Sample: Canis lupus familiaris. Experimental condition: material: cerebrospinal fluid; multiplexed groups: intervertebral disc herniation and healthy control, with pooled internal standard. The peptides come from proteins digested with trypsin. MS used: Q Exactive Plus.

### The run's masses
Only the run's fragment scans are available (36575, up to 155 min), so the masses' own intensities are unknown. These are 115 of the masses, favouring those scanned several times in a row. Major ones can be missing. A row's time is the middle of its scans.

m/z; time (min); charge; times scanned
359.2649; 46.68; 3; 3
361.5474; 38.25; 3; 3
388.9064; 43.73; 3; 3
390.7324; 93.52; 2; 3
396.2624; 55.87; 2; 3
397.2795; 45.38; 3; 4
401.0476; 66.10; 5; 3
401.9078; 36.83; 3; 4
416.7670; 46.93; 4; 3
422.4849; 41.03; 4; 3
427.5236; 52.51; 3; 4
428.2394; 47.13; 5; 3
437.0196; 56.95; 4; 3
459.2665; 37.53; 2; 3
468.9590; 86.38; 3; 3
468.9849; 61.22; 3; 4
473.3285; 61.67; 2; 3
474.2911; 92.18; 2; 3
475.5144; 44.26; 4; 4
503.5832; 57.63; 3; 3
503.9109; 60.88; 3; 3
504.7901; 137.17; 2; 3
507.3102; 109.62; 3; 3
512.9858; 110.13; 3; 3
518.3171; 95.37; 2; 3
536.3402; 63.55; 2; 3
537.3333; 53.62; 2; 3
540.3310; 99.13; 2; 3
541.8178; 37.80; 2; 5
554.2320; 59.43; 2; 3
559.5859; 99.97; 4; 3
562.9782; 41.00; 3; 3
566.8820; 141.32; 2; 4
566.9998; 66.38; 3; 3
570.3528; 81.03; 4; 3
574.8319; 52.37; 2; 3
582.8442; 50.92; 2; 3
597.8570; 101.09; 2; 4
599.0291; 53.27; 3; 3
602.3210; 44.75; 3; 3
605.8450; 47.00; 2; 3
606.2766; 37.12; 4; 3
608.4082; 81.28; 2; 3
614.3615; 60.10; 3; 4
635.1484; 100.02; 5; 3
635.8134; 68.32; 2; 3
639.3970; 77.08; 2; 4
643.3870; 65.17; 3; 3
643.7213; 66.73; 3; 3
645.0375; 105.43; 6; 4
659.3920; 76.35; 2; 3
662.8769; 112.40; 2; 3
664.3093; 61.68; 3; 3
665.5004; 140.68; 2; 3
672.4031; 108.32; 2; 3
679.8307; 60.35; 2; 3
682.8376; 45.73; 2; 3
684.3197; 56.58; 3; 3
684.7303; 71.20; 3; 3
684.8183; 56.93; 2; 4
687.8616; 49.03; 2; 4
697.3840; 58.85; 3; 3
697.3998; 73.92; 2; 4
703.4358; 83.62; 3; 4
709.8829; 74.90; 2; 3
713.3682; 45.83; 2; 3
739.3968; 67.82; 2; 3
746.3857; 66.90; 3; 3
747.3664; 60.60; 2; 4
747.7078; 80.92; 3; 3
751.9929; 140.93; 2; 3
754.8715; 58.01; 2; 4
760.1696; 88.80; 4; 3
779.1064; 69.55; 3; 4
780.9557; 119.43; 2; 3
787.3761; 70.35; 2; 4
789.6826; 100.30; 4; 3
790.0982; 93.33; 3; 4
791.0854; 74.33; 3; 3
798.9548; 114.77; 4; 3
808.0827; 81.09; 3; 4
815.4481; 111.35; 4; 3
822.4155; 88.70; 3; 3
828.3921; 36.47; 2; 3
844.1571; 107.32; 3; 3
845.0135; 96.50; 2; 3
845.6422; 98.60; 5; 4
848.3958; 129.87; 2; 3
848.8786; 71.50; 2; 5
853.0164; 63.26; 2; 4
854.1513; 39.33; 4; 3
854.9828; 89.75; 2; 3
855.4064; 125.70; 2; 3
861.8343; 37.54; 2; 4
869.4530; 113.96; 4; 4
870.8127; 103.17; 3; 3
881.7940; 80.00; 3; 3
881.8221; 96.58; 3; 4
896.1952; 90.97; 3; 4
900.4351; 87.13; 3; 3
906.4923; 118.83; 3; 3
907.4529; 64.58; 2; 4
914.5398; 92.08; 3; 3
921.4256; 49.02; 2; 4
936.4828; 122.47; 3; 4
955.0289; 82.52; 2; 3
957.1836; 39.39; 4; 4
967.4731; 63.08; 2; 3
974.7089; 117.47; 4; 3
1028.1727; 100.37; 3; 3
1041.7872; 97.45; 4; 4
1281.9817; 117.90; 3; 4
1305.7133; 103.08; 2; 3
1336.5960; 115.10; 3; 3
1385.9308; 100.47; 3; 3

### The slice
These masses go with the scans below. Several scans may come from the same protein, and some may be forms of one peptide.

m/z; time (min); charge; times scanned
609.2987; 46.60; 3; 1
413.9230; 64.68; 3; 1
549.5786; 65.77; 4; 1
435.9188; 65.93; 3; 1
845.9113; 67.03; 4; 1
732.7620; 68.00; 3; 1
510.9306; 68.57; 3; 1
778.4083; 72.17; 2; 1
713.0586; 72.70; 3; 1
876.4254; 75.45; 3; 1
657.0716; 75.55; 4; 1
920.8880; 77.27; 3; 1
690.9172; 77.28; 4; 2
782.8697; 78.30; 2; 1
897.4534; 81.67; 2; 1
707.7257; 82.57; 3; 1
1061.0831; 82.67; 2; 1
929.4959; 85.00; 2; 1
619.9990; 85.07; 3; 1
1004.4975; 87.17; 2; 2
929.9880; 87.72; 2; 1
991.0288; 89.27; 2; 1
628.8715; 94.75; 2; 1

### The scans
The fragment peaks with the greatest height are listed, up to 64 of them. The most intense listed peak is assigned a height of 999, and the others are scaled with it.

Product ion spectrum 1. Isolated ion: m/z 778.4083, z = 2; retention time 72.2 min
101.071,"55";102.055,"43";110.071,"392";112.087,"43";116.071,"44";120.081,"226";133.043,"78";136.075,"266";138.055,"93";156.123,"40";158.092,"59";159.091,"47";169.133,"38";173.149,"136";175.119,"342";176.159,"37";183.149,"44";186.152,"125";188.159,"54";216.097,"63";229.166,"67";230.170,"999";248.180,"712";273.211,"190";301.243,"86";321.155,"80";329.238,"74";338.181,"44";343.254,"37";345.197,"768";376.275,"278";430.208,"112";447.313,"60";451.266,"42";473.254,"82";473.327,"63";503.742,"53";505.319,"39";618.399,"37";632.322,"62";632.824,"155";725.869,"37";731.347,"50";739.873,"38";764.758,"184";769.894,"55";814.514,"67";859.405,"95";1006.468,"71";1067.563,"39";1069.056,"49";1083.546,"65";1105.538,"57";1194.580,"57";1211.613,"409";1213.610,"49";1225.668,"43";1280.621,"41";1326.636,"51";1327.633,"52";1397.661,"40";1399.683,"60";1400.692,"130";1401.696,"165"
Interpreted peaks: 175.12: y1, 338.18: y2, 451.27: y3, 1083.55: y9, 1211.61: y10, 345.20: b1, 473.25: b2, 731.35: b5, 859.41: b6, 1006.47: b7, 1105.54: b8, 158.09: y1-NH3, 321.16: y2-NH3, 1194.58: y10-NH3, 769.89: precursor-NH3²⁺, 101.07: imm(Q), 112.09: imm(R-NH3), 120.08: imm(F), 136.08: imm(Y), 230.17: cleaved tag
Putative peptide: [TMT6plex]-N[Deamidated]QSGNQFVLYR (very high)
From: Thiol proteinase inhibitor (A0A8C0SVC3)

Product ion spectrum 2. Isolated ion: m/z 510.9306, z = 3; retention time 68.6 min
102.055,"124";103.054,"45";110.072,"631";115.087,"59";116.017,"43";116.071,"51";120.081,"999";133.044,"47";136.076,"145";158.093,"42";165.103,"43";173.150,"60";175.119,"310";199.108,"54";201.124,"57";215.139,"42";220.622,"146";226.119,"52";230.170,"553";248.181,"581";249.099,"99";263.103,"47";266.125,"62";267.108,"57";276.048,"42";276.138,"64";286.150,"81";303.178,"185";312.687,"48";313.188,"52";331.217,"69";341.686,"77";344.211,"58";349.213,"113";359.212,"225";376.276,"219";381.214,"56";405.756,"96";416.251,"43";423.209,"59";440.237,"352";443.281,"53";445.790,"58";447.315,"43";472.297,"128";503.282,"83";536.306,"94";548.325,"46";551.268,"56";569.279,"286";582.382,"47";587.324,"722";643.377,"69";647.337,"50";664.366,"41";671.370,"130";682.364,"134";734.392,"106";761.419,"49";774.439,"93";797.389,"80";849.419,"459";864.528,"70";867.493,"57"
Interpreted peaks: 175.12: y1, 303.18: y2, 440.24: y3, 220.62: y3²⁺, 569.28: y4, 682.36: y5, 341.69: y5²⁺, 797.39: y6, 359.21: b1, 472.30: b2, 587.32: b3, 734.39: b4, 849.42: b5, 158.09: y1-NH3, 286.15: y2-NH3, 423.21: y3-NH3, 551.27: y4-H2O, 276.14: y4-H2O²⁺, 331.22: a1, 249.10: int EH-H2O, 263.10: int DF, 266.13: int HQ, 267.11: int EH, 102.06: imm(E), 110.07: imm(H), 120.08: imm(F), 230.17: cleaved tag
Putative peptide: [TMT6plex]-ELDFDLEHQR (very high)
From: Thiol proteinase inhibitor (A0A8C0SVC3)
Probably mixed in: [TMT6plex]-WSPAVPQC[Carbamidomethyl]K[TMT6plex]/3 at m/z 510.96, with 376.28: y1, 503.28: b2, 536.31: y2, 664.37: y3, 671.37: b4, 761.42: y4, 867.49: b6

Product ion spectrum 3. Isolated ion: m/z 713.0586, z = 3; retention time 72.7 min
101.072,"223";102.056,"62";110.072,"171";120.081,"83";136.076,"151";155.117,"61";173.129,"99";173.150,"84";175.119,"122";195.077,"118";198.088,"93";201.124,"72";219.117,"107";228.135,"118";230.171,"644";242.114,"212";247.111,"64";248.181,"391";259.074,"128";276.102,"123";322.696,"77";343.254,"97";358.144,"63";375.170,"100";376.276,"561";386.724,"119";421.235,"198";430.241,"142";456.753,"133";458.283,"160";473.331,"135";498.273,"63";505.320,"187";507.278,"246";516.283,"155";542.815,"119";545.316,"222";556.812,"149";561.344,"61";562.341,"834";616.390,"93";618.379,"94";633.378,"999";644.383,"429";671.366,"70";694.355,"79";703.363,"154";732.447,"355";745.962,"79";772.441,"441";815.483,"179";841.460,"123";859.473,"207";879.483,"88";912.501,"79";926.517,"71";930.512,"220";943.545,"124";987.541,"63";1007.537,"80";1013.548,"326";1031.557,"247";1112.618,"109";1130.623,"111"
Interpreted peaks: 376.28: y1, 505.32: y2, 562.34: y3, 633.38: y4, 732.45: y5, 879.48: y6, 1007.54: y7, 343.25: b1, 458.28: b2, 545.32: b3, 644.38: b4, 772.44: b5, 859.47: b6, 930.51: b7, 1031.56: b8, 1130.62: b9, 815.48: y6-CH4SO, 943.55: y7-CH4SO, 841.46: b6-H2O, 912.50: b7-H2O, 1013.55: b8-H2O, 1112.62: b9-H2O, 616.39: a4, 173.13: int TV-CO, 201.12: int TV, 219.12: int M[Oxidation]V-CO, 228.14: int VQ, 247.11: int M[Oxidation]V, 276.10: int QM[Oxidation], 375.17: int VQM[Oxidation], 101.07: imm(Q), 102.06: imm(E), 230.17: cleaved tag
Putative peptide: [TMT6plex]-IDSVQSATVQM[Oxidation]VAGEK[TMT6plex] (very high)
From: Thiol proteinase inhibitor (A0A8C0SVC3)

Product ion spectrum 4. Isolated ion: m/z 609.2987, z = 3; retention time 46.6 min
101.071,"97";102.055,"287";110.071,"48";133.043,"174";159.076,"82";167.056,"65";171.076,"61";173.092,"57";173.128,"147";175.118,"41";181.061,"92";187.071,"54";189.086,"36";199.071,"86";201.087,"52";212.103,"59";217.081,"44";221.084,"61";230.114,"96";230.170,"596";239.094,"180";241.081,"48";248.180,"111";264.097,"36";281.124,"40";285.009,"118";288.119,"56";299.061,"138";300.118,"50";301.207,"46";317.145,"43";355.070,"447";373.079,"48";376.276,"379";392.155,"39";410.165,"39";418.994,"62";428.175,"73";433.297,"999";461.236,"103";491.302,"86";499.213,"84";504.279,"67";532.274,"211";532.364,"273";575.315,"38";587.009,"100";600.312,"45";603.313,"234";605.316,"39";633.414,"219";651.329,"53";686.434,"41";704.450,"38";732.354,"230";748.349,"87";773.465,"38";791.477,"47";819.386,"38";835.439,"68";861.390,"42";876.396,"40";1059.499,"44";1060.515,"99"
Interpreted peaks: 376.28: y1, 433.30: y2, 532.36: y3, 633.41: y4, 704.45: y5, 791.48: y6, 217.08: b2, 686.43: y5-H2O, 773.47: y6-H2O, 199.07: b2-H2O, 300.12: b3-H2O, 428.18: b4-H2O, 499.21: b5-H2O, 102.06: a1, 189.09: a2, 212.10: int ATG-H2O, 230.11: int ATG, 288.12: int TGE, 317.15: int STQ, 101.07: imm(Q), 133.04: imm(C(cam)), 230.17: cleaved tag
Putative peptide: ESTQAATGEC[Carbamidomethyl]SATVGK[TMT6plex] (high)
From: Thiol proteinase inhibitor (A0A8C0SVC3)

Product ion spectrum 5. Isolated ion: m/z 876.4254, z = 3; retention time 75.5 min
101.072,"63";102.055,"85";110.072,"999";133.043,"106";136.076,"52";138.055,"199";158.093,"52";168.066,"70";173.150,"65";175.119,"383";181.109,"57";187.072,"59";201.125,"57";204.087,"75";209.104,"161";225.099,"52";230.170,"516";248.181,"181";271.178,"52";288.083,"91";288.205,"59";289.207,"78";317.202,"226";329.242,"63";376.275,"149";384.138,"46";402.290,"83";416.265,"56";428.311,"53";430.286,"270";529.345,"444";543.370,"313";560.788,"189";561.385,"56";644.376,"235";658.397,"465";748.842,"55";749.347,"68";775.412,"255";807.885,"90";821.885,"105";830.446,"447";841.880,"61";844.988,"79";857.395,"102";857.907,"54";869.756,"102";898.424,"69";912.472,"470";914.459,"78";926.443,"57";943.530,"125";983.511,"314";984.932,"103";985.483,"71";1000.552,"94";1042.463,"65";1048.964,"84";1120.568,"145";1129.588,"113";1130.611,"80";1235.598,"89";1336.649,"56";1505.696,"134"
Interpreted peaks: 175.12: y1, 288.21: y2, 416.27: y3, 529.35: y4, 644.38: y5, 775.41: y6, 912.47: y7, 983.51: y8, 1120.57: y9, 560.79: y9²⁺, 1235.60: y10, 1336.65: y11, 748.84: y12²⁺, 841.88: y14²⁺, 317.20: b1, 430.29: b2, 543.37: b3, 658.40: b4, 830.45: b6, 943.53: b7, 1000.55: b8, 1129.59: b9, 1505.70: b12, 821.89: b13²⁺, 857.40: b14²⁺, 1048.96: b17²⁺, 158.09: y1-NH3, 271.18: y2-NH3, 289.21: a1, 402.29: a2, 869.76: precursor-H2O³⁺, 181.11: int HA-CO, 187.07: int GE, 209.10: int HA, 288.08: int N[Deamidated]GD, 101.07: imm(Q), 102.06: imm(E), 110.07: imm(H), 133.04: imm(C(cam)), 230.17: cleaved tag, 749.35: y12²⁺ iso1
Putative peptide: [TMT6plex]-SLLN[Deamidated]GDIGEC[Carbamidomethyl]TDHAHMDLQLR picked at isotope +2 (high)
From: Thiol proteinase inhibitor (A0A8C0SVC3)

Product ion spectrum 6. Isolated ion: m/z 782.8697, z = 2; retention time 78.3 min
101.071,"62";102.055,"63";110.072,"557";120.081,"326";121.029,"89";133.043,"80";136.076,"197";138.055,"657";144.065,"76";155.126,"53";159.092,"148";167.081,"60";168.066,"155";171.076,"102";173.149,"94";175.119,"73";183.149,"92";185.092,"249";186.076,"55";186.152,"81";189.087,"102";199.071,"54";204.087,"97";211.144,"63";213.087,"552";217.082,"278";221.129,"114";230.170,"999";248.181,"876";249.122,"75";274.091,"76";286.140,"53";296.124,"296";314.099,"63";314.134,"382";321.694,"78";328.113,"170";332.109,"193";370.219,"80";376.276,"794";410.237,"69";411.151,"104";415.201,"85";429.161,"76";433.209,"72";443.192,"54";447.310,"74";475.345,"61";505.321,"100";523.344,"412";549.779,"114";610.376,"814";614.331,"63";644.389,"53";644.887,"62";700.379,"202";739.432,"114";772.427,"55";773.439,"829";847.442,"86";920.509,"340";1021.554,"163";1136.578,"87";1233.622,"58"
Interpreted peaks: 376.28: y1, 523.34: y2, 610.38: y3, 773.44: y4, 920.51: y5, 1021.55: y6, 1136.58: y7, 217.08: b2, 332.11: b3, 429.16: b4, 199.07: b2-H2O, 314.10: b3-H2O, 411.15: b4-H2O, 189.09: a2, 296.12: int PDT-H2O, 314.13: int PDT, 328.11: int DDP, 120.08: imm(F), 136.08: imm(Y), 230.17: cleaved tag
Putative peptide: TDDPDTFYSFK[TMT6plex] (very high)
From: Thiol proteinase inhibitor (A0A8C0SVC3)

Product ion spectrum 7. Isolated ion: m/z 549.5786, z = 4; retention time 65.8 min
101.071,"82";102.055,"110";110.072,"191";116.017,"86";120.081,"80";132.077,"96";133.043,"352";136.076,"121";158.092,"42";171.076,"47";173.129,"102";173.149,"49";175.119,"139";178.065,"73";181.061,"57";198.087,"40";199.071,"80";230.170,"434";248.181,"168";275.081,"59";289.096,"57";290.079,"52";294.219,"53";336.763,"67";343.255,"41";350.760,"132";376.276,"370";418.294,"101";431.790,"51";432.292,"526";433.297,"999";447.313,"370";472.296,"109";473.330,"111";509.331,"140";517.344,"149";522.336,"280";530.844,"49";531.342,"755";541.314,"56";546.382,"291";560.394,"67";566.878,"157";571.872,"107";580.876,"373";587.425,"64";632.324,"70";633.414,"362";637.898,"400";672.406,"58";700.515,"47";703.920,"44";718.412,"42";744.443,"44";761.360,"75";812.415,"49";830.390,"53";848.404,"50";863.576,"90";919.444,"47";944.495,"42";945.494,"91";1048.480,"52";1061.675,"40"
Interpreted peaks: 376.28: y1, 433.30: y2, 546.38: y3, 633.41: y4, 587.43: b1, 294.22: b1²⁺, 700.52: b2, 350.76: b2²⁺, 863.58: b3, 432.29: b3²⁺, 1061.68: b5, 531.34: b5²⁺, 580.88: b6²⁺, 637.90: b7²⁺, 744.44: y5-NH3, 522.34: b5-H2O²⁺, 571.87: b6-H2O²⁺, 275.08: int NC[Carbamidomethyl], 289.10: int C[Carbamidomethyl]Q, 101.07: imm(Q), 133.04: imm(C(cam)), 136.08: imm(Y), 230.17: cleaved tag
Putative peptide: [TMT6plex]-K[TMT6plex]IYPTVNC[Carbamidomethyl]QSLGK[TMT6plex] (very high)
From: Thiol proteinase inhibitor (A0A8C0SVC3)

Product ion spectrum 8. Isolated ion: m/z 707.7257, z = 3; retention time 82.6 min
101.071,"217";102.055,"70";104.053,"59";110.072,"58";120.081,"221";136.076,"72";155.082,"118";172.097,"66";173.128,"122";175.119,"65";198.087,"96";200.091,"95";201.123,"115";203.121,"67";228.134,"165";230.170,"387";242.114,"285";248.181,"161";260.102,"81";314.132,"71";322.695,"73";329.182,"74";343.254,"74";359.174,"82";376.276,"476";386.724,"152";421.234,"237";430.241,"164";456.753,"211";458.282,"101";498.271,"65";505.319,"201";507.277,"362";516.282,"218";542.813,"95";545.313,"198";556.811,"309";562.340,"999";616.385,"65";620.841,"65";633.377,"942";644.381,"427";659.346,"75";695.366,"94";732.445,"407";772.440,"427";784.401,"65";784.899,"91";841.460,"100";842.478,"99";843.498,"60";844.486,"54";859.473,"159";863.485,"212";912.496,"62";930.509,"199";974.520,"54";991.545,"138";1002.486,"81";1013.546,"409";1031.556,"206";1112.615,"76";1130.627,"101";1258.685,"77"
Relative to scan 3, this peptide measures about 16.00 Da lighter. The peaks in common include that scan's b7, b8, b9, y1, y2, y3, y4 and y5. Shifted by that mass: scan 3's y6 to 863.49, y7 to 991.55.
Interpreted peaks: 376.28: y1, 505.32: y2, 562.34: y3, 633.38: y4, 732.45: y5, 863.49: y6, 991.55: y7, 343.25: b1, 458.28: b2, 545.31: b3, 644.38: b4, 772.44: b5, 859.47: b6, 930.51: b7, 1031.56: b8, 1130.63: b9, 1258.69: b10, 974.52: y7-NH3, 841.46: b6-H2O, 912.50: b7-H2O, 1013.55: b8-H2O, 1112.62: b9-H2O, 616.39: a4, 173.13: int TV-CO, 201.12: int TV, 228.13: int VQ, 329.18: int TVQ, 359.17: int VQM, 101.07: imm(Q), 102.06: imm(E), 104.05: imm(M), 230.17: cleaved tag
Putative peptide: [TMT6plex]-IDSVQSATVQMVAGEK[TMT6plex] (very high)
From: Thiol proteinase inhibitor (A0A8C0SVC3)

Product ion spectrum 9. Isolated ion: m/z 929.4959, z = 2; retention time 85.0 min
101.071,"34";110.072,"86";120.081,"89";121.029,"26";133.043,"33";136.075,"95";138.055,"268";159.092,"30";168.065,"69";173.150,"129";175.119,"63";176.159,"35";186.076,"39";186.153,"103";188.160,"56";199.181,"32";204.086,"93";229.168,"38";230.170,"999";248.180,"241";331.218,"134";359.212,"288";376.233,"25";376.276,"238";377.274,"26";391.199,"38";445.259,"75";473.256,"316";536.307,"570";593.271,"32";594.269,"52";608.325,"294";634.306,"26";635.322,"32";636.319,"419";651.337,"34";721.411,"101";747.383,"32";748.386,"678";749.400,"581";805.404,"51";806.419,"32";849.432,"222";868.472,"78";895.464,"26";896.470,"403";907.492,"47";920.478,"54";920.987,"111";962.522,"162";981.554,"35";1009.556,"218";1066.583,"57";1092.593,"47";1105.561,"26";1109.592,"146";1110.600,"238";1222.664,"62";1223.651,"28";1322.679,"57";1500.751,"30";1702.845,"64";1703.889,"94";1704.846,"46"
Interpreted peaks: 376.28: y1, 536.31: y2, 651.34: y3, 748.39: y4, 849.43: y5, 962.52: y6, 1109.59: y7, 1222.66: y8, 359.21: b1, 473.26: b2, 636.32: b3, 749.40: b4, 896.47: b5, 1009.56: b6, 1110.60: b7, 1322.68: b9, 634.31: y3-NH3, 1092.59: b7-H2O, 331.22: a1, 445.26: a2, 608.33: a3, 721.41: a4, 868.47: a5, 920.48: precursor-H2O²⁺, 920.99: precursor-NH3²⁺, 391.20: int NYL, 120.08: imm(F), 133.04: imm(C(cam)), 136.08: imm(Y), 230.17: cleaved tag
Putative peptide: [TMT6plex]-ENYLFLTPDC[Carbamidomethyl]K[TMT6plex] (very high)
From: Thiol proteinase inhibitor (A0A8C0SVC3)

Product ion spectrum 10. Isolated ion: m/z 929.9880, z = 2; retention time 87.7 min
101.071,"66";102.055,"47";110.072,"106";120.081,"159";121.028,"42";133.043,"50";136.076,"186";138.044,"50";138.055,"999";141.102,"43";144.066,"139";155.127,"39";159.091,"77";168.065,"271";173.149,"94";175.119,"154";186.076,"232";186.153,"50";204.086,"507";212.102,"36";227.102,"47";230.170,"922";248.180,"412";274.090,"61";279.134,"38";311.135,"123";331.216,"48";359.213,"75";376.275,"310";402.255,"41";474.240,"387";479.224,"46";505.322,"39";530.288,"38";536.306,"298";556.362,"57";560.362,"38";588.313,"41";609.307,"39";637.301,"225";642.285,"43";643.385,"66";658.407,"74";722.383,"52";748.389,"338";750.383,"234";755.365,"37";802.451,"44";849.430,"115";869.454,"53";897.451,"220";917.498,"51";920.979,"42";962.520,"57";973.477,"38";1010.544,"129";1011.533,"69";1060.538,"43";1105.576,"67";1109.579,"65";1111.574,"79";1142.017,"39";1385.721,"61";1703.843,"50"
Against scan 9, this peptide measures about 0.98 Da heavier. Shared peaks include scan 9's b1, y1, y2, y4, y5, y6 and y7. Shifted by that mass: that scan's b2 to 474.24, b3 to 637.30, b4 to 750.38, b5 to 897.45, b6 to 1010.54.
Interpreted peaks: 376.28: y1, 536.31: y2, 748.39: y4, 849.43: y5, 962.52: y6, 1109.58: y7, 1385.72: y9, 359.21: b1, 474.24: b2, 637.30: b3, 750.38: b4, 897.45: b5, 1010.54: b6, 1111.57: b7, 331.22: a1, 609.31: a3, 869.45: a5, 920.98: precursor-H2O²⁺, 102.06: imm(E), 120.08: imm(F), 133.04: imm(C(cam)), 136.08: imm(Y), 230.17: cleaved tag
Putative peptide: [TMT6plex]-EN[Deamidated]YLFLTPDC[Carbamidomethyl]K[TMT6plex] (very high)
From: Thiol proteinase inhibitor (A0A8C0SVC3)

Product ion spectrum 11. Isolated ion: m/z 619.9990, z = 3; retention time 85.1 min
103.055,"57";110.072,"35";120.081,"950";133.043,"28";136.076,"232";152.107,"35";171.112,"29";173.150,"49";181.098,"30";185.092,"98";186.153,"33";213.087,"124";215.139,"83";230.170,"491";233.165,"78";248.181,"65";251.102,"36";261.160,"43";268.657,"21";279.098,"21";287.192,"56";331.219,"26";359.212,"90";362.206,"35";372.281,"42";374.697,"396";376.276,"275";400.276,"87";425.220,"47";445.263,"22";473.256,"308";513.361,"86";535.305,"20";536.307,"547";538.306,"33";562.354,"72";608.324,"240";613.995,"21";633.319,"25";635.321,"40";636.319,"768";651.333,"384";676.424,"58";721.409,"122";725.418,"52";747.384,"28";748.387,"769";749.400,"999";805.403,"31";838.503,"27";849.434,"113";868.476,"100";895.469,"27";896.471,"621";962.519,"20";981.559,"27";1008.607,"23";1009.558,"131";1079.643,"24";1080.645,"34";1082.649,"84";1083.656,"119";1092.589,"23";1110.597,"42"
The same neutral mass as scan 9, at another charge and at about the same time. Recurring here: scan 9's b6, b7, y1, y2, y3, y4, y5 and y6.
Interpreted peaks: 376.28: y1, 536.31: y2, 268.66: y2²⁺, 651.33: y3, 748.39: y4, 374.70: y4²⁺, 849.43: y5, 425.22: y5²⁺, 962.52: y6, 359.21: b1, 473.26: b2, 636.32: b3, 749.40: b4, 896.47: b5, 1009.56: b6, 1110.60: b7, 633.32: y3-H2O, 1092.59: b7-H2O, 331.22: a1, 445.26: a2, 608.32: a3, 721.41: a4, 868.48: a5, 981.56: a6, 614.00: precursor-H2O³⁺, 185.09: int PD-CO, 213.09: int PD, 215.14: int LT, 233.17: int LF-CO, 261.16: int LF, 362.21: int FLT, 120.08: imm(F), 133.04: imm(C(cam)), 136.08: imm(Y), 230.17: cleaved tag
Putative peptide: [TMT6plex]-ENYLFLTPDC[Carbamidomethyl]K[TMT6plex] (very high)
From: Thiol proteinase inhibitor (A0A8C0SVC3)

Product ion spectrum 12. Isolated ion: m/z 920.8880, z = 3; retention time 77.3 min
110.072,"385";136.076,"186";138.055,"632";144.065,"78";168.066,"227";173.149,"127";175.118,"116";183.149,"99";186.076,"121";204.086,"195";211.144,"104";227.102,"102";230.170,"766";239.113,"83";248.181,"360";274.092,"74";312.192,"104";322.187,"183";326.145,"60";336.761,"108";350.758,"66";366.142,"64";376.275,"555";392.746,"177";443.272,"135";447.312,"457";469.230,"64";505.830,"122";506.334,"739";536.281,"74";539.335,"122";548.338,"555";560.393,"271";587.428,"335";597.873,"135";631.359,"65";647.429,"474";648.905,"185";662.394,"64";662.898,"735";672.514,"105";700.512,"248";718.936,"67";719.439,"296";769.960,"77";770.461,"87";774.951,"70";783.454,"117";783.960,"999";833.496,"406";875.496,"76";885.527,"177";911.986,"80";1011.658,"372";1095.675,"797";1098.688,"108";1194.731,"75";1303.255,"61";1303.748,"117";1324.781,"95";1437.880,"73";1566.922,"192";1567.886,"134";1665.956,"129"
Interpreted peaks: 376.28: y1, 447.31: y2, 560.39: y3, 647.43: y4, 392.75: y5²⁺, 885.53: y6, 443.27: y6²⁺, 1095.68: y8, 548.34: y8²⁺, 1194.73: y9, 597.87: y9²⁺, 662.39: y10²⁺, 718.94: y11²⁺, 783.45: y12²⁺, 875.50: y14²⁺, 587.43: b1, 700.51: b2, 350.76: b2²⁺, 1011.66: b5, 506.33: b5²⁺, 1098.69: b6, 1324.78: b8, 662.90: b8²⁺, 1437.88: b9, 719.44: b9²⁺, 1566.92: b10, 783.96: b10²⁺, 1665.96: b11, 833.50: b11²⁺, 539.34: y8-H2O²⁺, 774.95: b10-H2O²⁺, 672.51: a2, 183.15: int IP-CO, 211.14: int IP, 227.10: int PE, 239.11: int TH, 312.19: int PLT, 326.15: int THS, 469.23: int PELE, 536.28: int PLTHS, 110.07: imm(H), 230.17: cleaved tag
Putative peptide: [TMT6plex]-K[TMT6plex]IPVDSPELEVPLTHSIAK[TMT6plex] (very high)
From: Thiol proteinase inhibitor (A0A8C0SVC3)

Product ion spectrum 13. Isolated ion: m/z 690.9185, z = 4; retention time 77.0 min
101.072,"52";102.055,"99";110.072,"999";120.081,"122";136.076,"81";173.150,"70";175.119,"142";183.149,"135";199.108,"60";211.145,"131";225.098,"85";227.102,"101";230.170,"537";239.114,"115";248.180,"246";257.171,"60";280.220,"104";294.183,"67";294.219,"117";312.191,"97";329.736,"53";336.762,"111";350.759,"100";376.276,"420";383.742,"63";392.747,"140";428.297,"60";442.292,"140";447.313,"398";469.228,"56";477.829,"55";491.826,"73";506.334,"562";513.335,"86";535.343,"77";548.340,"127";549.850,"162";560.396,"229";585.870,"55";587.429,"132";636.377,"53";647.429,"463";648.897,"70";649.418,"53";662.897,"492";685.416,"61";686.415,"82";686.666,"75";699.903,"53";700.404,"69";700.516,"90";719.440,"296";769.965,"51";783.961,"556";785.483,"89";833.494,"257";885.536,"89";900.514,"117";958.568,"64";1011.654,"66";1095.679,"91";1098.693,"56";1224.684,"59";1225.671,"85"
Same neutral mass as scan 12, in a different charge state and at about the same time. The peaks in common include scan 12's y1, y2, y3, y4, y5²⁺, y6, y8 and y8²⁺.
Interpreted peaks: 376.28: y1, 447.31: y2, 560.40: y3, 647.43: y4, 392.75: y5²⁺, 885.54: y6, 1095.68: y8, 548.34: y8²⁺, 587.43: b1, 294.22: b1²⁺, 700.52: b2, 350.76: b2²⁺, 1011.65: b5, 506.33: b5²⁺, 1098.69: b6, 549.85: b6²⁺, 662.90: b8²⁺, 719.44: b9²⁺, 783.96: b10²⁺, 833.49: b11²⁺, 383.74: y5-H2O²⁺, 686.42: precursor-H2O⁴⁺, 686.67: precursor-NH3⁴⁺, 183.15: int IP-CO, 199.11: int PE-CO, 211.15: int IP, 225.10: int HS, 227.10: int PE, 239.11: int TH, 294.18: int PLT-H2O, 312.19: int PLT, 469.23: int PELE, 102.06: imm(E), 110.07: imm(H), 230.17: cleaved tag
Putative peptide: [TMT6plex]-K[TMT6plex]IPVDSPELEVPLTHSIAK[TMT6plex] (very high)
From: Thiol proteinase inhibitor (A0A8C0SVC3)

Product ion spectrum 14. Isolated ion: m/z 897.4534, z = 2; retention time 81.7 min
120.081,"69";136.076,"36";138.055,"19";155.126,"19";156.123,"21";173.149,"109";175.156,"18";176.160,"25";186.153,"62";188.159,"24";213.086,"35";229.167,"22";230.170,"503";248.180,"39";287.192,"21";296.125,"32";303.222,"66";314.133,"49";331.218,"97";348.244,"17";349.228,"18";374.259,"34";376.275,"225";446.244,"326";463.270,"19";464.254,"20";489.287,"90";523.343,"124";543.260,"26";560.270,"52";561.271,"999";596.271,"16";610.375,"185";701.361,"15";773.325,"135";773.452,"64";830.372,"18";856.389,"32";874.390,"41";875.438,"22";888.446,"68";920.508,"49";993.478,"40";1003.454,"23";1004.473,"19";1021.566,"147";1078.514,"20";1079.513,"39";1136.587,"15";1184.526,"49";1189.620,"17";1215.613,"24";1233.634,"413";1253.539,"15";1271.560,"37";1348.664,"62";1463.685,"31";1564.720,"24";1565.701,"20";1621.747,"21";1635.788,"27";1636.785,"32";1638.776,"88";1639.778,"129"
Against scan 6, this peptide measures about 229.17 Da heavier. Recurring here: scan 6's y1, y2, y3, y5 and y7. Shifted by that mass: scan 6's b2 to 446.24, b3 to 561.27.
Interpreted peaks: 376.28: y1, 523.34: y2, 610.38: y3, 920.51: y5, 1136.59: y7, 1233.63: y8, 1348.66: y9, 1463.69: y10, 331.22: b1, 446.24: b2, 561.27: b3, 1184.53: b8, 1271.56: b9, 1215.61: y8-H2O, 543.26: b3-H2O, 856.39: b6-H2O, 1003.45: b7-H2O, 303.22: a1, 888.45: precursor-H2O²⁺, 213.09: int DP, 296.13: int PDT-H2O, 314.13: int PDT, 120.08: imm(F), 136.08: imm(Y), 230.17: cleaved tag
Putative peptide: [TMT6plex]-TDDPDTFYSFK[TMT6plex] (very high)
From: Thiol proteinase inhibitor (A0A8C0SVC3)

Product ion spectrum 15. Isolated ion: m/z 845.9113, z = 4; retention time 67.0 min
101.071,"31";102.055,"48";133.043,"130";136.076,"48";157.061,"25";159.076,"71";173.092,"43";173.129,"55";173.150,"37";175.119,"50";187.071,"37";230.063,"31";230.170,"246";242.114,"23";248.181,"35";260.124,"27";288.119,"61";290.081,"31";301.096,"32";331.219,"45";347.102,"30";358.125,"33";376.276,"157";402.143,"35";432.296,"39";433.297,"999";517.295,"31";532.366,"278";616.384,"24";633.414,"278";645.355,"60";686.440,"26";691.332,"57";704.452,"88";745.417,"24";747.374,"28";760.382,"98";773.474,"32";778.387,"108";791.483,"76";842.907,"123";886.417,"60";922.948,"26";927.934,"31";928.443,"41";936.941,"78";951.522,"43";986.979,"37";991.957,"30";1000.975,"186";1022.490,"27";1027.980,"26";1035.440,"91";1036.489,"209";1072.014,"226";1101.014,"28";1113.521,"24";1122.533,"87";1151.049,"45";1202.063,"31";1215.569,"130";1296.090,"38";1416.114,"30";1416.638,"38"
Against scan 4, this peptide measures about 1554.74 Da heavier. Shared peaks include scan 4's y1, y2, y3, y4, y5 and y6.
Interpreted peaks: 376.28: y1, 433.30: y2, 532.37: y3, 633.41: y4, 704.45: y5, 791.48: y6, 951.52: y7, 331.22: b1, 517.30: b2, 645.36: b3, 760.38: b4, 1035.44: b6, 778.39: b8²⁺, 842.91: b9²⁺, 886.42: b10²⁺, 936.94: b11²⁺, 1000.98: b12²⁺, 1036.49: b13²⁺, 1072.01: b14²⁺, 1122.53: b15²⁺, 1151.05: b16²⁺, 1215.57: b17²⁺, 616.38: y4-NH3, 686.44: y5-H2O, 773.47: y6-H2O, 927.93: b11-H2O²⁺, 1027.98: b13-NH3²⁺, 1113.52: b15-H2O²⁺, 1416.64: b21-NH3²⁺, 159.08: int TG, 173.09: int AT, 187.07: int GE, 242.11: int SAT-H2O, 260.12: int SAT, 288.12: int TGE, 290.08: int EC[Carbamidomethyl], 347.10: int GEC[Carbamidomethyl], 101.07: imm(Q), 102.06: imm(E), 133.04: imm(C(cam)), 136.08: imm(Y), 230.17: cleaved tag, 928.44: b11-H2O²⁺ iso1
Putative peptide: [TMT6plex]-TWQDC[Carbamidomethyl]DYK[TMT6plex]ESTQAATGEC[Carbamidomethyl]SATVGK[TMT6plex] (very high)
From: Thiol proteinase inhibitor (A0A8C0SVC3)

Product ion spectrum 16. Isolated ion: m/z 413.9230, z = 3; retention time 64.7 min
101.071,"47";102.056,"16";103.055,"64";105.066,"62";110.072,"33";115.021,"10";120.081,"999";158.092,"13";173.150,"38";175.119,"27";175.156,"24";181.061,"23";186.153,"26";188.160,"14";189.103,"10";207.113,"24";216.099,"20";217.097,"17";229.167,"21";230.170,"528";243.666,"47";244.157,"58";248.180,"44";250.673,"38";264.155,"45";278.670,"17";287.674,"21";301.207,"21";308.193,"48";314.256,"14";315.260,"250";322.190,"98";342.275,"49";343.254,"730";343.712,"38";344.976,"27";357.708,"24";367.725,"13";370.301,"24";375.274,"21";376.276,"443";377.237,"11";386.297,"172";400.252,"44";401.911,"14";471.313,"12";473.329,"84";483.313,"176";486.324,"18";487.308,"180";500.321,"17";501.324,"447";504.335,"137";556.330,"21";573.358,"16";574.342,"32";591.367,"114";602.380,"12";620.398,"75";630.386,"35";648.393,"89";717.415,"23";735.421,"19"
Interpreted peaks: 376.28: y1, 504.34: y2, 591.37: y3, 343.25: b1, 501.32: b3, 648.39: b4, 735.42: b5, 486.32: y2-H2O, 487.31: y2-NH3, 244.16: y2-NH3²⁺, 573.36: y3-H2O, 574.34: y3-NH3, 287.67: y3-NH3²⁺, 483.31: b3-H2O, 630.39: b4-H2O, 717.42: b5-H2O, 315.26: a1, 386.30: a2, 473.33: a3, 620.40: a4, 216.10: int SQ, 101.07: imm(Q), 120.08: imm(F), 230.17: cleaved tag
Putative peptide: [TMT6plex]-IASFSQK[TMT6plex] picked at isotope +1 (very high)
From: Thiol proteinase inhibitor (A0A8C0SVC3)

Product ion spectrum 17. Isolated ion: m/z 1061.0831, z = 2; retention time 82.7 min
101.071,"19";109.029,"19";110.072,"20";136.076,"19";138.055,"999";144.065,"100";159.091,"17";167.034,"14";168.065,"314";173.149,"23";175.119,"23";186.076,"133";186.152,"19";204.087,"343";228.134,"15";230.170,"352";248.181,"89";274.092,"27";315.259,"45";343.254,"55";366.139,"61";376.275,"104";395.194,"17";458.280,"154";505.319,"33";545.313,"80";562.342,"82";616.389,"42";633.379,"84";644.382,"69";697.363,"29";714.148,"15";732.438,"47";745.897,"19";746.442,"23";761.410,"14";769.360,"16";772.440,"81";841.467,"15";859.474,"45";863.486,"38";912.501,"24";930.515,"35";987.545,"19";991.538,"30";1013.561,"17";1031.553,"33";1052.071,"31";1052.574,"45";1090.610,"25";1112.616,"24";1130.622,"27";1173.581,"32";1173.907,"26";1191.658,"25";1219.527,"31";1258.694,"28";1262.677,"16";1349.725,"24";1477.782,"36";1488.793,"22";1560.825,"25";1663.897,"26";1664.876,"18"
Same neutral mass as scan 8, at another charge and at about the same time. Shared peaks include scan 8's b10, y1, y2, y3, y4, y5, y6 and y7.
Interpreted peaks: 376.28: y1, 505.32: y2, 562.34: y3, 633.38: y4, 732.44: y5, 863.49: y6, 991.54: y7, 1090.61: y8, 1191.66: y9, 1262.68: y10, 1349.73: y11, 1477.78: y12, 1663.90: y14, 343.25: b1, 458.28: b2, 545.31: b3, 644.38: b4, 772.44: b5, 859.47: b6, 930.52: b7, 1031.55: b8, 1130.62: b9, 1258.69: b10, 1488.79: b12, 841.47: b6-H2O, 912.50: b7-H2O, 1013.56: b8-H2O, 1112.62: b9-H2O, 315.26: a1, 616.39: a4, 1052.07: precursor-H2O²⁺, 1052.57: precursor-NH3²⁺, 228.13: int VAG, 101.07: imm(Q), 230.17: cleaved tag
Putative peptide: [TMT6plex]-IDSVQSATVQMVAGEK[TMT6plex] (very high)
From: Thiol proteinase inhibitor (A0A8C0SVC3)

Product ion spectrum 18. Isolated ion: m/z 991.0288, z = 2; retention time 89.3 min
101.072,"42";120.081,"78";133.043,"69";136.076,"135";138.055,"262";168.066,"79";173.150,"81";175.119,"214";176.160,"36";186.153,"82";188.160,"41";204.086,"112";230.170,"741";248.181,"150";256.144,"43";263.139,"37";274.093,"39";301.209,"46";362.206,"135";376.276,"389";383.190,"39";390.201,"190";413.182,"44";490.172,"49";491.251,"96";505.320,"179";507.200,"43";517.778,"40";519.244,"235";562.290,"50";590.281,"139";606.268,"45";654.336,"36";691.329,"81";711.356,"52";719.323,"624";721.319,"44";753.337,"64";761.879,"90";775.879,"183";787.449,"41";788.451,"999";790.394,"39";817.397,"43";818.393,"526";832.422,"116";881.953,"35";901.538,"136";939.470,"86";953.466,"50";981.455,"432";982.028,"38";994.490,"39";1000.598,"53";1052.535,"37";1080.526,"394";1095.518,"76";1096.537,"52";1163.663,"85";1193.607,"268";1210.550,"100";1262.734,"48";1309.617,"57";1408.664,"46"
Interpreted peaks: 376.28: y1, 505.32: y2, 788.45: y4, 901.54: y5, 1000.60: y6, 1163.66: y7, 1262.73: y8, 390.20: b1, 519.24: b2, 590.28: b3, 719.32: b4, 818.39: b5, 981.46: b6, 1080.53: b7, 1193.61: b8, 362.21: a1, 491.25: a2, 562.29: a3, 691.33: a4, 790.39: a5, 953.47: a6, 1052.54: a7, 982.03: precursor-H2O²⁺, 263.14: int VY, 413.18: int PWE, 133.04: imm(C(cam)), 136.08: imm(Y), 230.17: cleaved tag
Putative peptide: [TMT6plex]-C[Carbamidomethyl]EAEVYVIPWEK[TMT6plex] (very high)
From: Thiol proteinase inhibitor (A0A8C0SVC3)

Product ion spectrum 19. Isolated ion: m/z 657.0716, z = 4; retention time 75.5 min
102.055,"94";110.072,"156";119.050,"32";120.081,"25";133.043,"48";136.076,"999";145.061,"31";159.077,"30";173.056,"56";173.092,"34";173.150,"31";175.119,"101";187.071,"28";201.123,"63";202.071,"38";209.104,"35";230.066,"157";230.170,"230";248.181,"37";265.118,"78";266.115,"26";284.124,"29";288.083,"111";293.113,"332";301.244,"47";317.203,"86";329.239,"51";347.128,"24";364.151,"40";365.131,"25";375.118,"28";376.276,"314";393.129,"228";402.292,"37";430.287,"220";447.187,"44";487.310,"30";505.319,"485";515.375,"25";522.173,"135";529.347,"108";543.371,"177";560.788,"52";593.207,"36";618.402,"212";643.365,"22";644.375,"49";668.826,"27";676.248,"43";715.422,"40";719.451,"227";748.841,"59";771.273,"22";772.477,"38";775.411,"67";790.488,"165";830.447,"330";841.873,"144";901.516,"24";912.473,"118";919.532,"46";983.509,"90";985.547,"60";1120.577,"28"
Interpreted peaks: 175.12: y1, 529.35: y4, 644.38: y5, 775.41: y6, 912.47: y7, 983.51: y8, 1120.58: y9, 560.79: y9²⁺, 668.83: y11²⁺, 748.84: y12²⁺, 841.87: y14²⁺, 317.20: b1, 430.29: b2, 543.37: b3, 715.42: b5, 830.45: b6, 402.29: a2, 515.38: a3, 288.08: int N[Deamidated]GD, 102.06: imm(E), 110.07: imm(H), 133.04: imm(C(cam)), 230.17: cleaved tag
Putative peptide: [TMT6plex]-SLLN[Deamidated]GDIGEC[Carbamidomethyl]TDHAHMDLQLR (high)
From: Thiol proteinase inhibitor (A0A8C0SVC3)

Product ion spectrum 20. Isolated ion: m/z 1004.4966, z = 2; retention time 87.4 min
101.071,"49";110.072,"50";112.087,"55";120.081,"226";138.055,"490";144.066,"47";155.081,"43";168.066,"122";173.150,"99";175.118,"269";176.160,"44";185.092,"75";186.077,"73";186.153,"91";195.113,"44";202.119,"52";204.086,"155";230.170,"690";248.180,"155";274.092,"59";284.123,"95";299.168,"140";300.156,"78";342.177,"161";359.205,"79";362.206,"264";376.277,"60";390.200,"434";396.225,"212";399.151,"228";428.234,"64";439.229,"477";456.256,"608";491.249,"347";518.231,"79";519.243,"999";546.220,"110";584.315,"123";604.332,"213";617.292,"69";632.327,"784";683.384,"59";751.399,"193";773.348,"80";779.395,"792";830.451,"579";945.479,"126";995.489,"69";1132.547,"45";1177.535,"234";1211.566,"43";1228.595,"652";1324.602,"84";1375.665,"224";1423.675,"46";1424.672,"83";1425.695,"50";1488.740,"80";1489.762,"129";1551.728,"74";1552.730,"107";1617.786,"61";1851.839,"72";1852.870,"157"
Interpreted peaks: 175.12: y1, 359.21: y3, 456.26: y4, 584.32: y5, 683.38: y6, 830.45: y7, 945.48: y8, 1228.60: y11, 1375.67: y12, 1488.74: y13, 1617.79: y14, 390.20: b1, 519.24: b2, 632.33: b3, 779.40: b4, 1177.54: b8, 1324.60: b9, 1423.68: b10, 1551.73: b11, 342.18: y3-NH3, 439.23: y4-NH3, 1211.57: y11-NH3, 362.21: a1, 491.25: a2, 604.33: a3, 751.40: a4, 995.49: precursor-NH3²⁺, 155.08: int PG, 185.09: int PS, 195.11: int PP, 284.12: int PGE, 399.15: int PGED, 546.22: int PGEDF, 101.07: imm(Q), 112.09: imm(R-NH3), 120.08: imm(F), 230.17: cleaved tag, 1424.67: b10 iso1, 1552.73: b11 iso1
Putative peptide: [TMT6plex]-C[Carbamidomethyl]ELFPGEDFVQPPSR picked at isotope +1 (very high)
From: Thiol proteinase inhibitor (A0A8C0SVC3)

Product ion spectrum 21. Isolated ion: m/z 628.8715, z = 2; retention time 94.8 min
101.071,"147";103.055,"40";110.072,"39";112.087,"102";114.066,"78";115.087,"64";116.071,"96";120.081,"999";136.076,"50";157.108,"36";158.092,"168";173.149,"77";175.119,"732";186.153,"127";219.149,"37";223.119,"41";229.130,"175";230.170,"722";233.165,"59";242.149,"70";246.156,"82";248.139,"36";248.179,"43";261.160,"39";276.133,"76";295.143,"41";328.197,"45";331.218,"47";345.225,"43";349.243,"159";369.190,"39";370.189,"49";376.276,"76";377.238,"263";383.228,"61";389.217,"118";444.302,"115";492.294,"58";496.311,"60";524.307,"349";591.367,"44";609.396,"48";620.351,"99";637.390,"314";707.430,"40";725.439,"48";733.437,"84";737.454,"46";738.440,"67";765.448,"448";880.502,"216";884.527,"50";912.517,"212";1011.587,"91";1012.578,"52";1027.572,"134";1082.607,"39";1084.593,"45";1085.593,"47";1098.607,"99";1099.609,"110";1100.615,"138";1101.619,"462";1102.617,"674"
Interpreted peaks: 175.12: y1, 246.16: y2, 345.23: y3, 492.29: y4, 620.35: y5, 733.44: y6, 880.50: y7, 377.24: b1, 524.31: b2, 637.39: b3, 765.45: b4, 912.52: b5, 1011.59: b6, 157.11: y1-H2O, 158.09: y1-NH3, 229.13: y2-NH3, 328.20: y3-NH3, 349.24: a1, 496.31: a2, 609.40: a3, 737.45: a4, 884.53: a5, 233.17: int FI-CO, 242.15: int IQ, 248.14: int QF-CO, 261.16: int FI, 276.13: int QF, 389.22: int FIQ, 101.07: imm(Q), 112.09: imm(R-NH3), 120.08: imm(F), 230.17: cleaved tag
Putative peptide: [TMT6plex]-FFIQFVAR (very high)
From: Thiol proteinase inhibitor (A0A8C0SVC3)

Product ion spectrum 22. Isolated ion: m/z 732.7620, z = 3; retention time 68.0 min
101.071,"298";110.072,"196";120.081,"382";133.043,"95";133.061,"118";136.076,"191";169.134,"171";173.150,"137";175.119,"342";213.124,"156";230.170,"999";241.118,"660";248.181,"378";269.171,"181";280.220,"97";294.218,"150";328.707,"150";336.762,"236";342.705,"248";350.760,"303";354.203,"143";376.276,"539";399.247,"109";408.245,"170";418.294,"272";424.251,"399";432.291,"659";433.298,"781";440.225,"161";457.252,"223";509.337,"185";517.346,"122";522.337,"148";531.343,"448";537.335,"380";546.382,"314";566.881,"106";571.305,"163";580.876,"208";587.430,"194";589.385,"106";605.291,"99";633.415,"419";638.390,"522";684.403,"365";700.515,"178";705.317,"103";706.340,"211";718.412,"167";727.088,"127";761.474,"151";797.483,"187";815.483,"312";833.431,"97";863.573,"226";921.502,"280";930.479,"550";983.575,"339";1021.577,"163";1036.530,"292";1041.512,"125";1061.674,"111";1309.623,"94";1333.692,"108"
Compared with scan 7, the neutral mass is about 0.98 Da heavier. Shared peaks include scan 7's b3²⁺, b5, b5²⁺, b6²⁺, y1, y2, y3 and y4. Shifted by that mass, divided by the ion's charge: that scan's b7²⁺ to 638.39.
Interpreted peaks: 376.28: y1, 433.30: y2, 546.38: y3, 633.42: y4, 761.47: y5, 921.50: y6, 1036.53: y7, 1333.69: y10, 587.43: b1, 294.22: b1²⁺, 700.52: b2, 350.76: b2²⁺, 863.57: b3, 432.29: b3²⁺, 1061.67: b5, 531.34: b5²⁺, 580.88: b6²⁺, 638.39: b7²⁺, 718.41: b8²⁺, 522.34: b5-H2O²⁺, 727.09: precursor-NH3³⁺, 101.07: imm(Q), 133.04: imm(C(cam)), 136.08: imm(Y), 230.17: cleaved tag
Putative peptide: [TMT6plex]-K[TMT6plex]IYPTVN[Deamidated]C[Carbamidomethyl]QSLGK[TMT6plex] (very high)
From: Thiol proteinase inhibitor (A0A8C0SVC3)

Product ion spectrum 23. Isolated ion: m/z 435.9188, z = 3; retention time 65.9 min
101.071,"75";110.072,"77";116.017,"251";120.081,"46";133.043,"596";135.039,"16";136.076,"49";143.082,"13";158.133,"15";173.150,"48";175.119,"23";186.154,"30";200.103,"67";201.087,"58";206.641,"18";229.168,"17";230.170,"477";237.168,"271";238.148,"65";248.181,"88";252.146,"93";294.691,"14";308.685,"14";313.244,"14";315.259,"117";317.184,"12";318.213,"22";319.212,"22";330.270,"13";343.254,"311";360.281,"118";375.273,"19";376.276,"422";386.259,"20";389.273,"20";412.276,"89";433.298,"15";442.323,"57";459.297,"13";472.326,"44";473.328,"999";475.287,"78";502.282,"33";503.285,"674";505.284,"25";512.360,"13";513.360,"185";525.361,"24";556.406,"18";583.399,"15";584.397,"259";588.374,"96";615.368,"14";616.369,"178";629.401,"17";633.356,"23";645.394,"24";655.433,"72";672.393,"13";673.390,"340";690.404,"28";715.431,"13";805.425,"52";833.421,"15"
Interpreted peaks: 376.28: y1, 473.33: y2, 237.17: y2²⁺, 633.36: y3, 317.18: y3²⁺, 343.25: b1, 503.29: b2, 616.37: b3, 673.39: b4, 833.42: b5, 315.26: a1, 475.29: a2, 588.37: a3, 645.39: a4, 805.43: a5, 133.04: imm(C(cam)), 230.17: cleaved tag
Putative peptide: [TMT6plex]-IC[Carbamidomethyl]LGC[Carbamidomethyl]PK[TMT6plex] (very high)
From: Thiol proteinase inhibitor (A0A8C0SVC3)

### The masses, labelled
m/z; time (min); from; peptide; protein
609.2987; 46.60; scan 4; ESTQAATGEC[Carbamidomethyl]SATVGK[TMT6plex]; Thiol proteinase inhibitor (A0A8C0SVC3)
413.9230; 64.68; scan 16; [TMT6plex]-IASFSQK[TMT6plex] picked at isotope +1; Thiol proteinase inhibitor (A0A8C0SVC3)
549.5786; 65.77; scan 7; [TMT6plex]-K[TMT6plex]IYPTVNC[Carbamidomethyl]QSLGK[TMT6plex]; Thiol proteinase inhibitor (A0A8C0SVC3)
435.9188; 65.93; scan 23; [TMT6plex]-IC[Carbamidomethyl]LGC[Carbamidomethyl]PK[TMT6plex]; Thiol proteinase inhibitor (A0A8C0SVC3)
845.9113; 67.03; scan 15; [TMT6plex]-TWQDC[Carbamidomethyl]DYK[TMT6plex]ESTQAATGEC[Carbamidomethyl]SATVGK[TMT6plex]; Thiol proteinase inhibitor (A0A8C0SVC3)
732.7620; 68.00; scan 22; [TMT6plex]-K[TMT6plex]IYPTVN[Deamidated]C[Carbamidomethyl]QSLGK[TMT6plex]; Thiol proteinase inhibitor (A0A8C0SVC3)
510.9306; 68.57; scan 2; [TMT6plex]-ELDFDLEHQR; Thiol proteinase inhibitor (A0A8C0SVC3)
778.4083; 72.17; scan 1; [TMT6plex]-N[Deamidated]QSGNQFVLYR; Thiol proteinase inhibitor (A0A8C0SVC3)
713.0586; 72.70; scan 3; [TMT6plex]-IDSVQSATVQM[Oxidation]VAGEK[TMT6plex]; Thiol proteinase inhibitor (A0A8C0SVC3)
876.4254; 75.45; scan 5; [TMT6plex]-SLLN[Deamidated]GDIGEC[Carbamidomethyl]TDHAHMDLQLR picked at isotope +2; Thiol proteinase inhibitor (A0A8C0SVC3)
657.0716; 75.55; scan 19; [TMT6plex]-SLLN[Deamidated]GDIGEC[Carbamidomethyl]TDHAHMDLQLR; Thiol proteinase inhibitor (A0A8C0SVC3)
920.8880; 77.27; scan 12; [TMT6plex]-K[TMT6plex]IPVDSPELEVPLTHSIAK[TMT6plex]; Thiol proteinase inhibitor (A0A8C0SVC3)
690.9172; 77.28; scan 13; [TMT6plex]-K[TMT6plex]IPVDSPELEVPLTHSIAK[TMT6plex]; Thiol proteinase inhibitor (A0A8C0SVC3)
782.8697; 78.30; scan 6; TDDPDTFYSFK[TMT6plex]; Thiol proteinase inhibitor (A0A8C0SVC3)
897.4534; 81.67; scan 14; [TMT6plex]-TDDPDTFYSFK[TMT6plex]; Thiol proteinase inhibitor (A0A8C0SVC3)
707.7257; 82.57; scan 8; [TMT6plex]-IDSVQSATVQMVAGEK[TMT6plex]; Thiol proteinase inhibitor (A0A8C0SVC3)
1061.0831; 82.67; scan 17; [TMT6plex]-IDSVQSATVQMVAGEK[TMT6plex]; Thiol proteinase inhibitor (A0A8C0SVC3)
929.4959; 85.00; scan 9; [TMT6plex]-ENYLFLTPDC[Carbamidomethyl]K[TMT6plex]; Thiol proteinase inhibitor (A0A8C0SVC3)
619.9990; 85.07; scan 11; [TMT6plex]-ENYLFLTPDC[Carbamidomethyl]K[TMT6plex]; Thiol proteinase inhibitor (A0A8C0SVC3)
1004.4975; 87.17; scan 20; [TMT6plex]-C[Carbamidomethyl]ELFPGEDFVQPPSR picked at isotope +1; Thiol proteinase inhibitor (A0A8C0SVC3)
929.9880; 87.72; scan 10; [TMT6plex]-EN[Deamidated]YLFLTPDC[Carbamidomethyl]K[TMT6plex]; Thiol proteinase inhibitor (A0A8C0SVC3)
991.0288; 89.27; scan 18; [TMT6plex]-C[Carbamidomethyl]EAEVYVIPWEK[TMT6plex]; Thiol proteinase inhibitor (A0A8C0SVC3)
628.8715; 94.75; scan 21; [TMT6plex]-FFIQFVAR; Thiol proteinase inhibitor (A0A8C0SVC3)

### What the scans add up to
- Scans 1, 2, 3, 4, 5, 6, 7, 8, 9, 10, 11, 12, 13, 14, 15, 16, 17, 18, 19, 20, 21, 22 and 23: 15 peptides of Thiol proteinase inhibitor (A0A8C0SVC3). These scans cover residues 48-58, 65-75, 90-113, 209-288, 301-324, 351-375 and 474-483 of its 650 residues.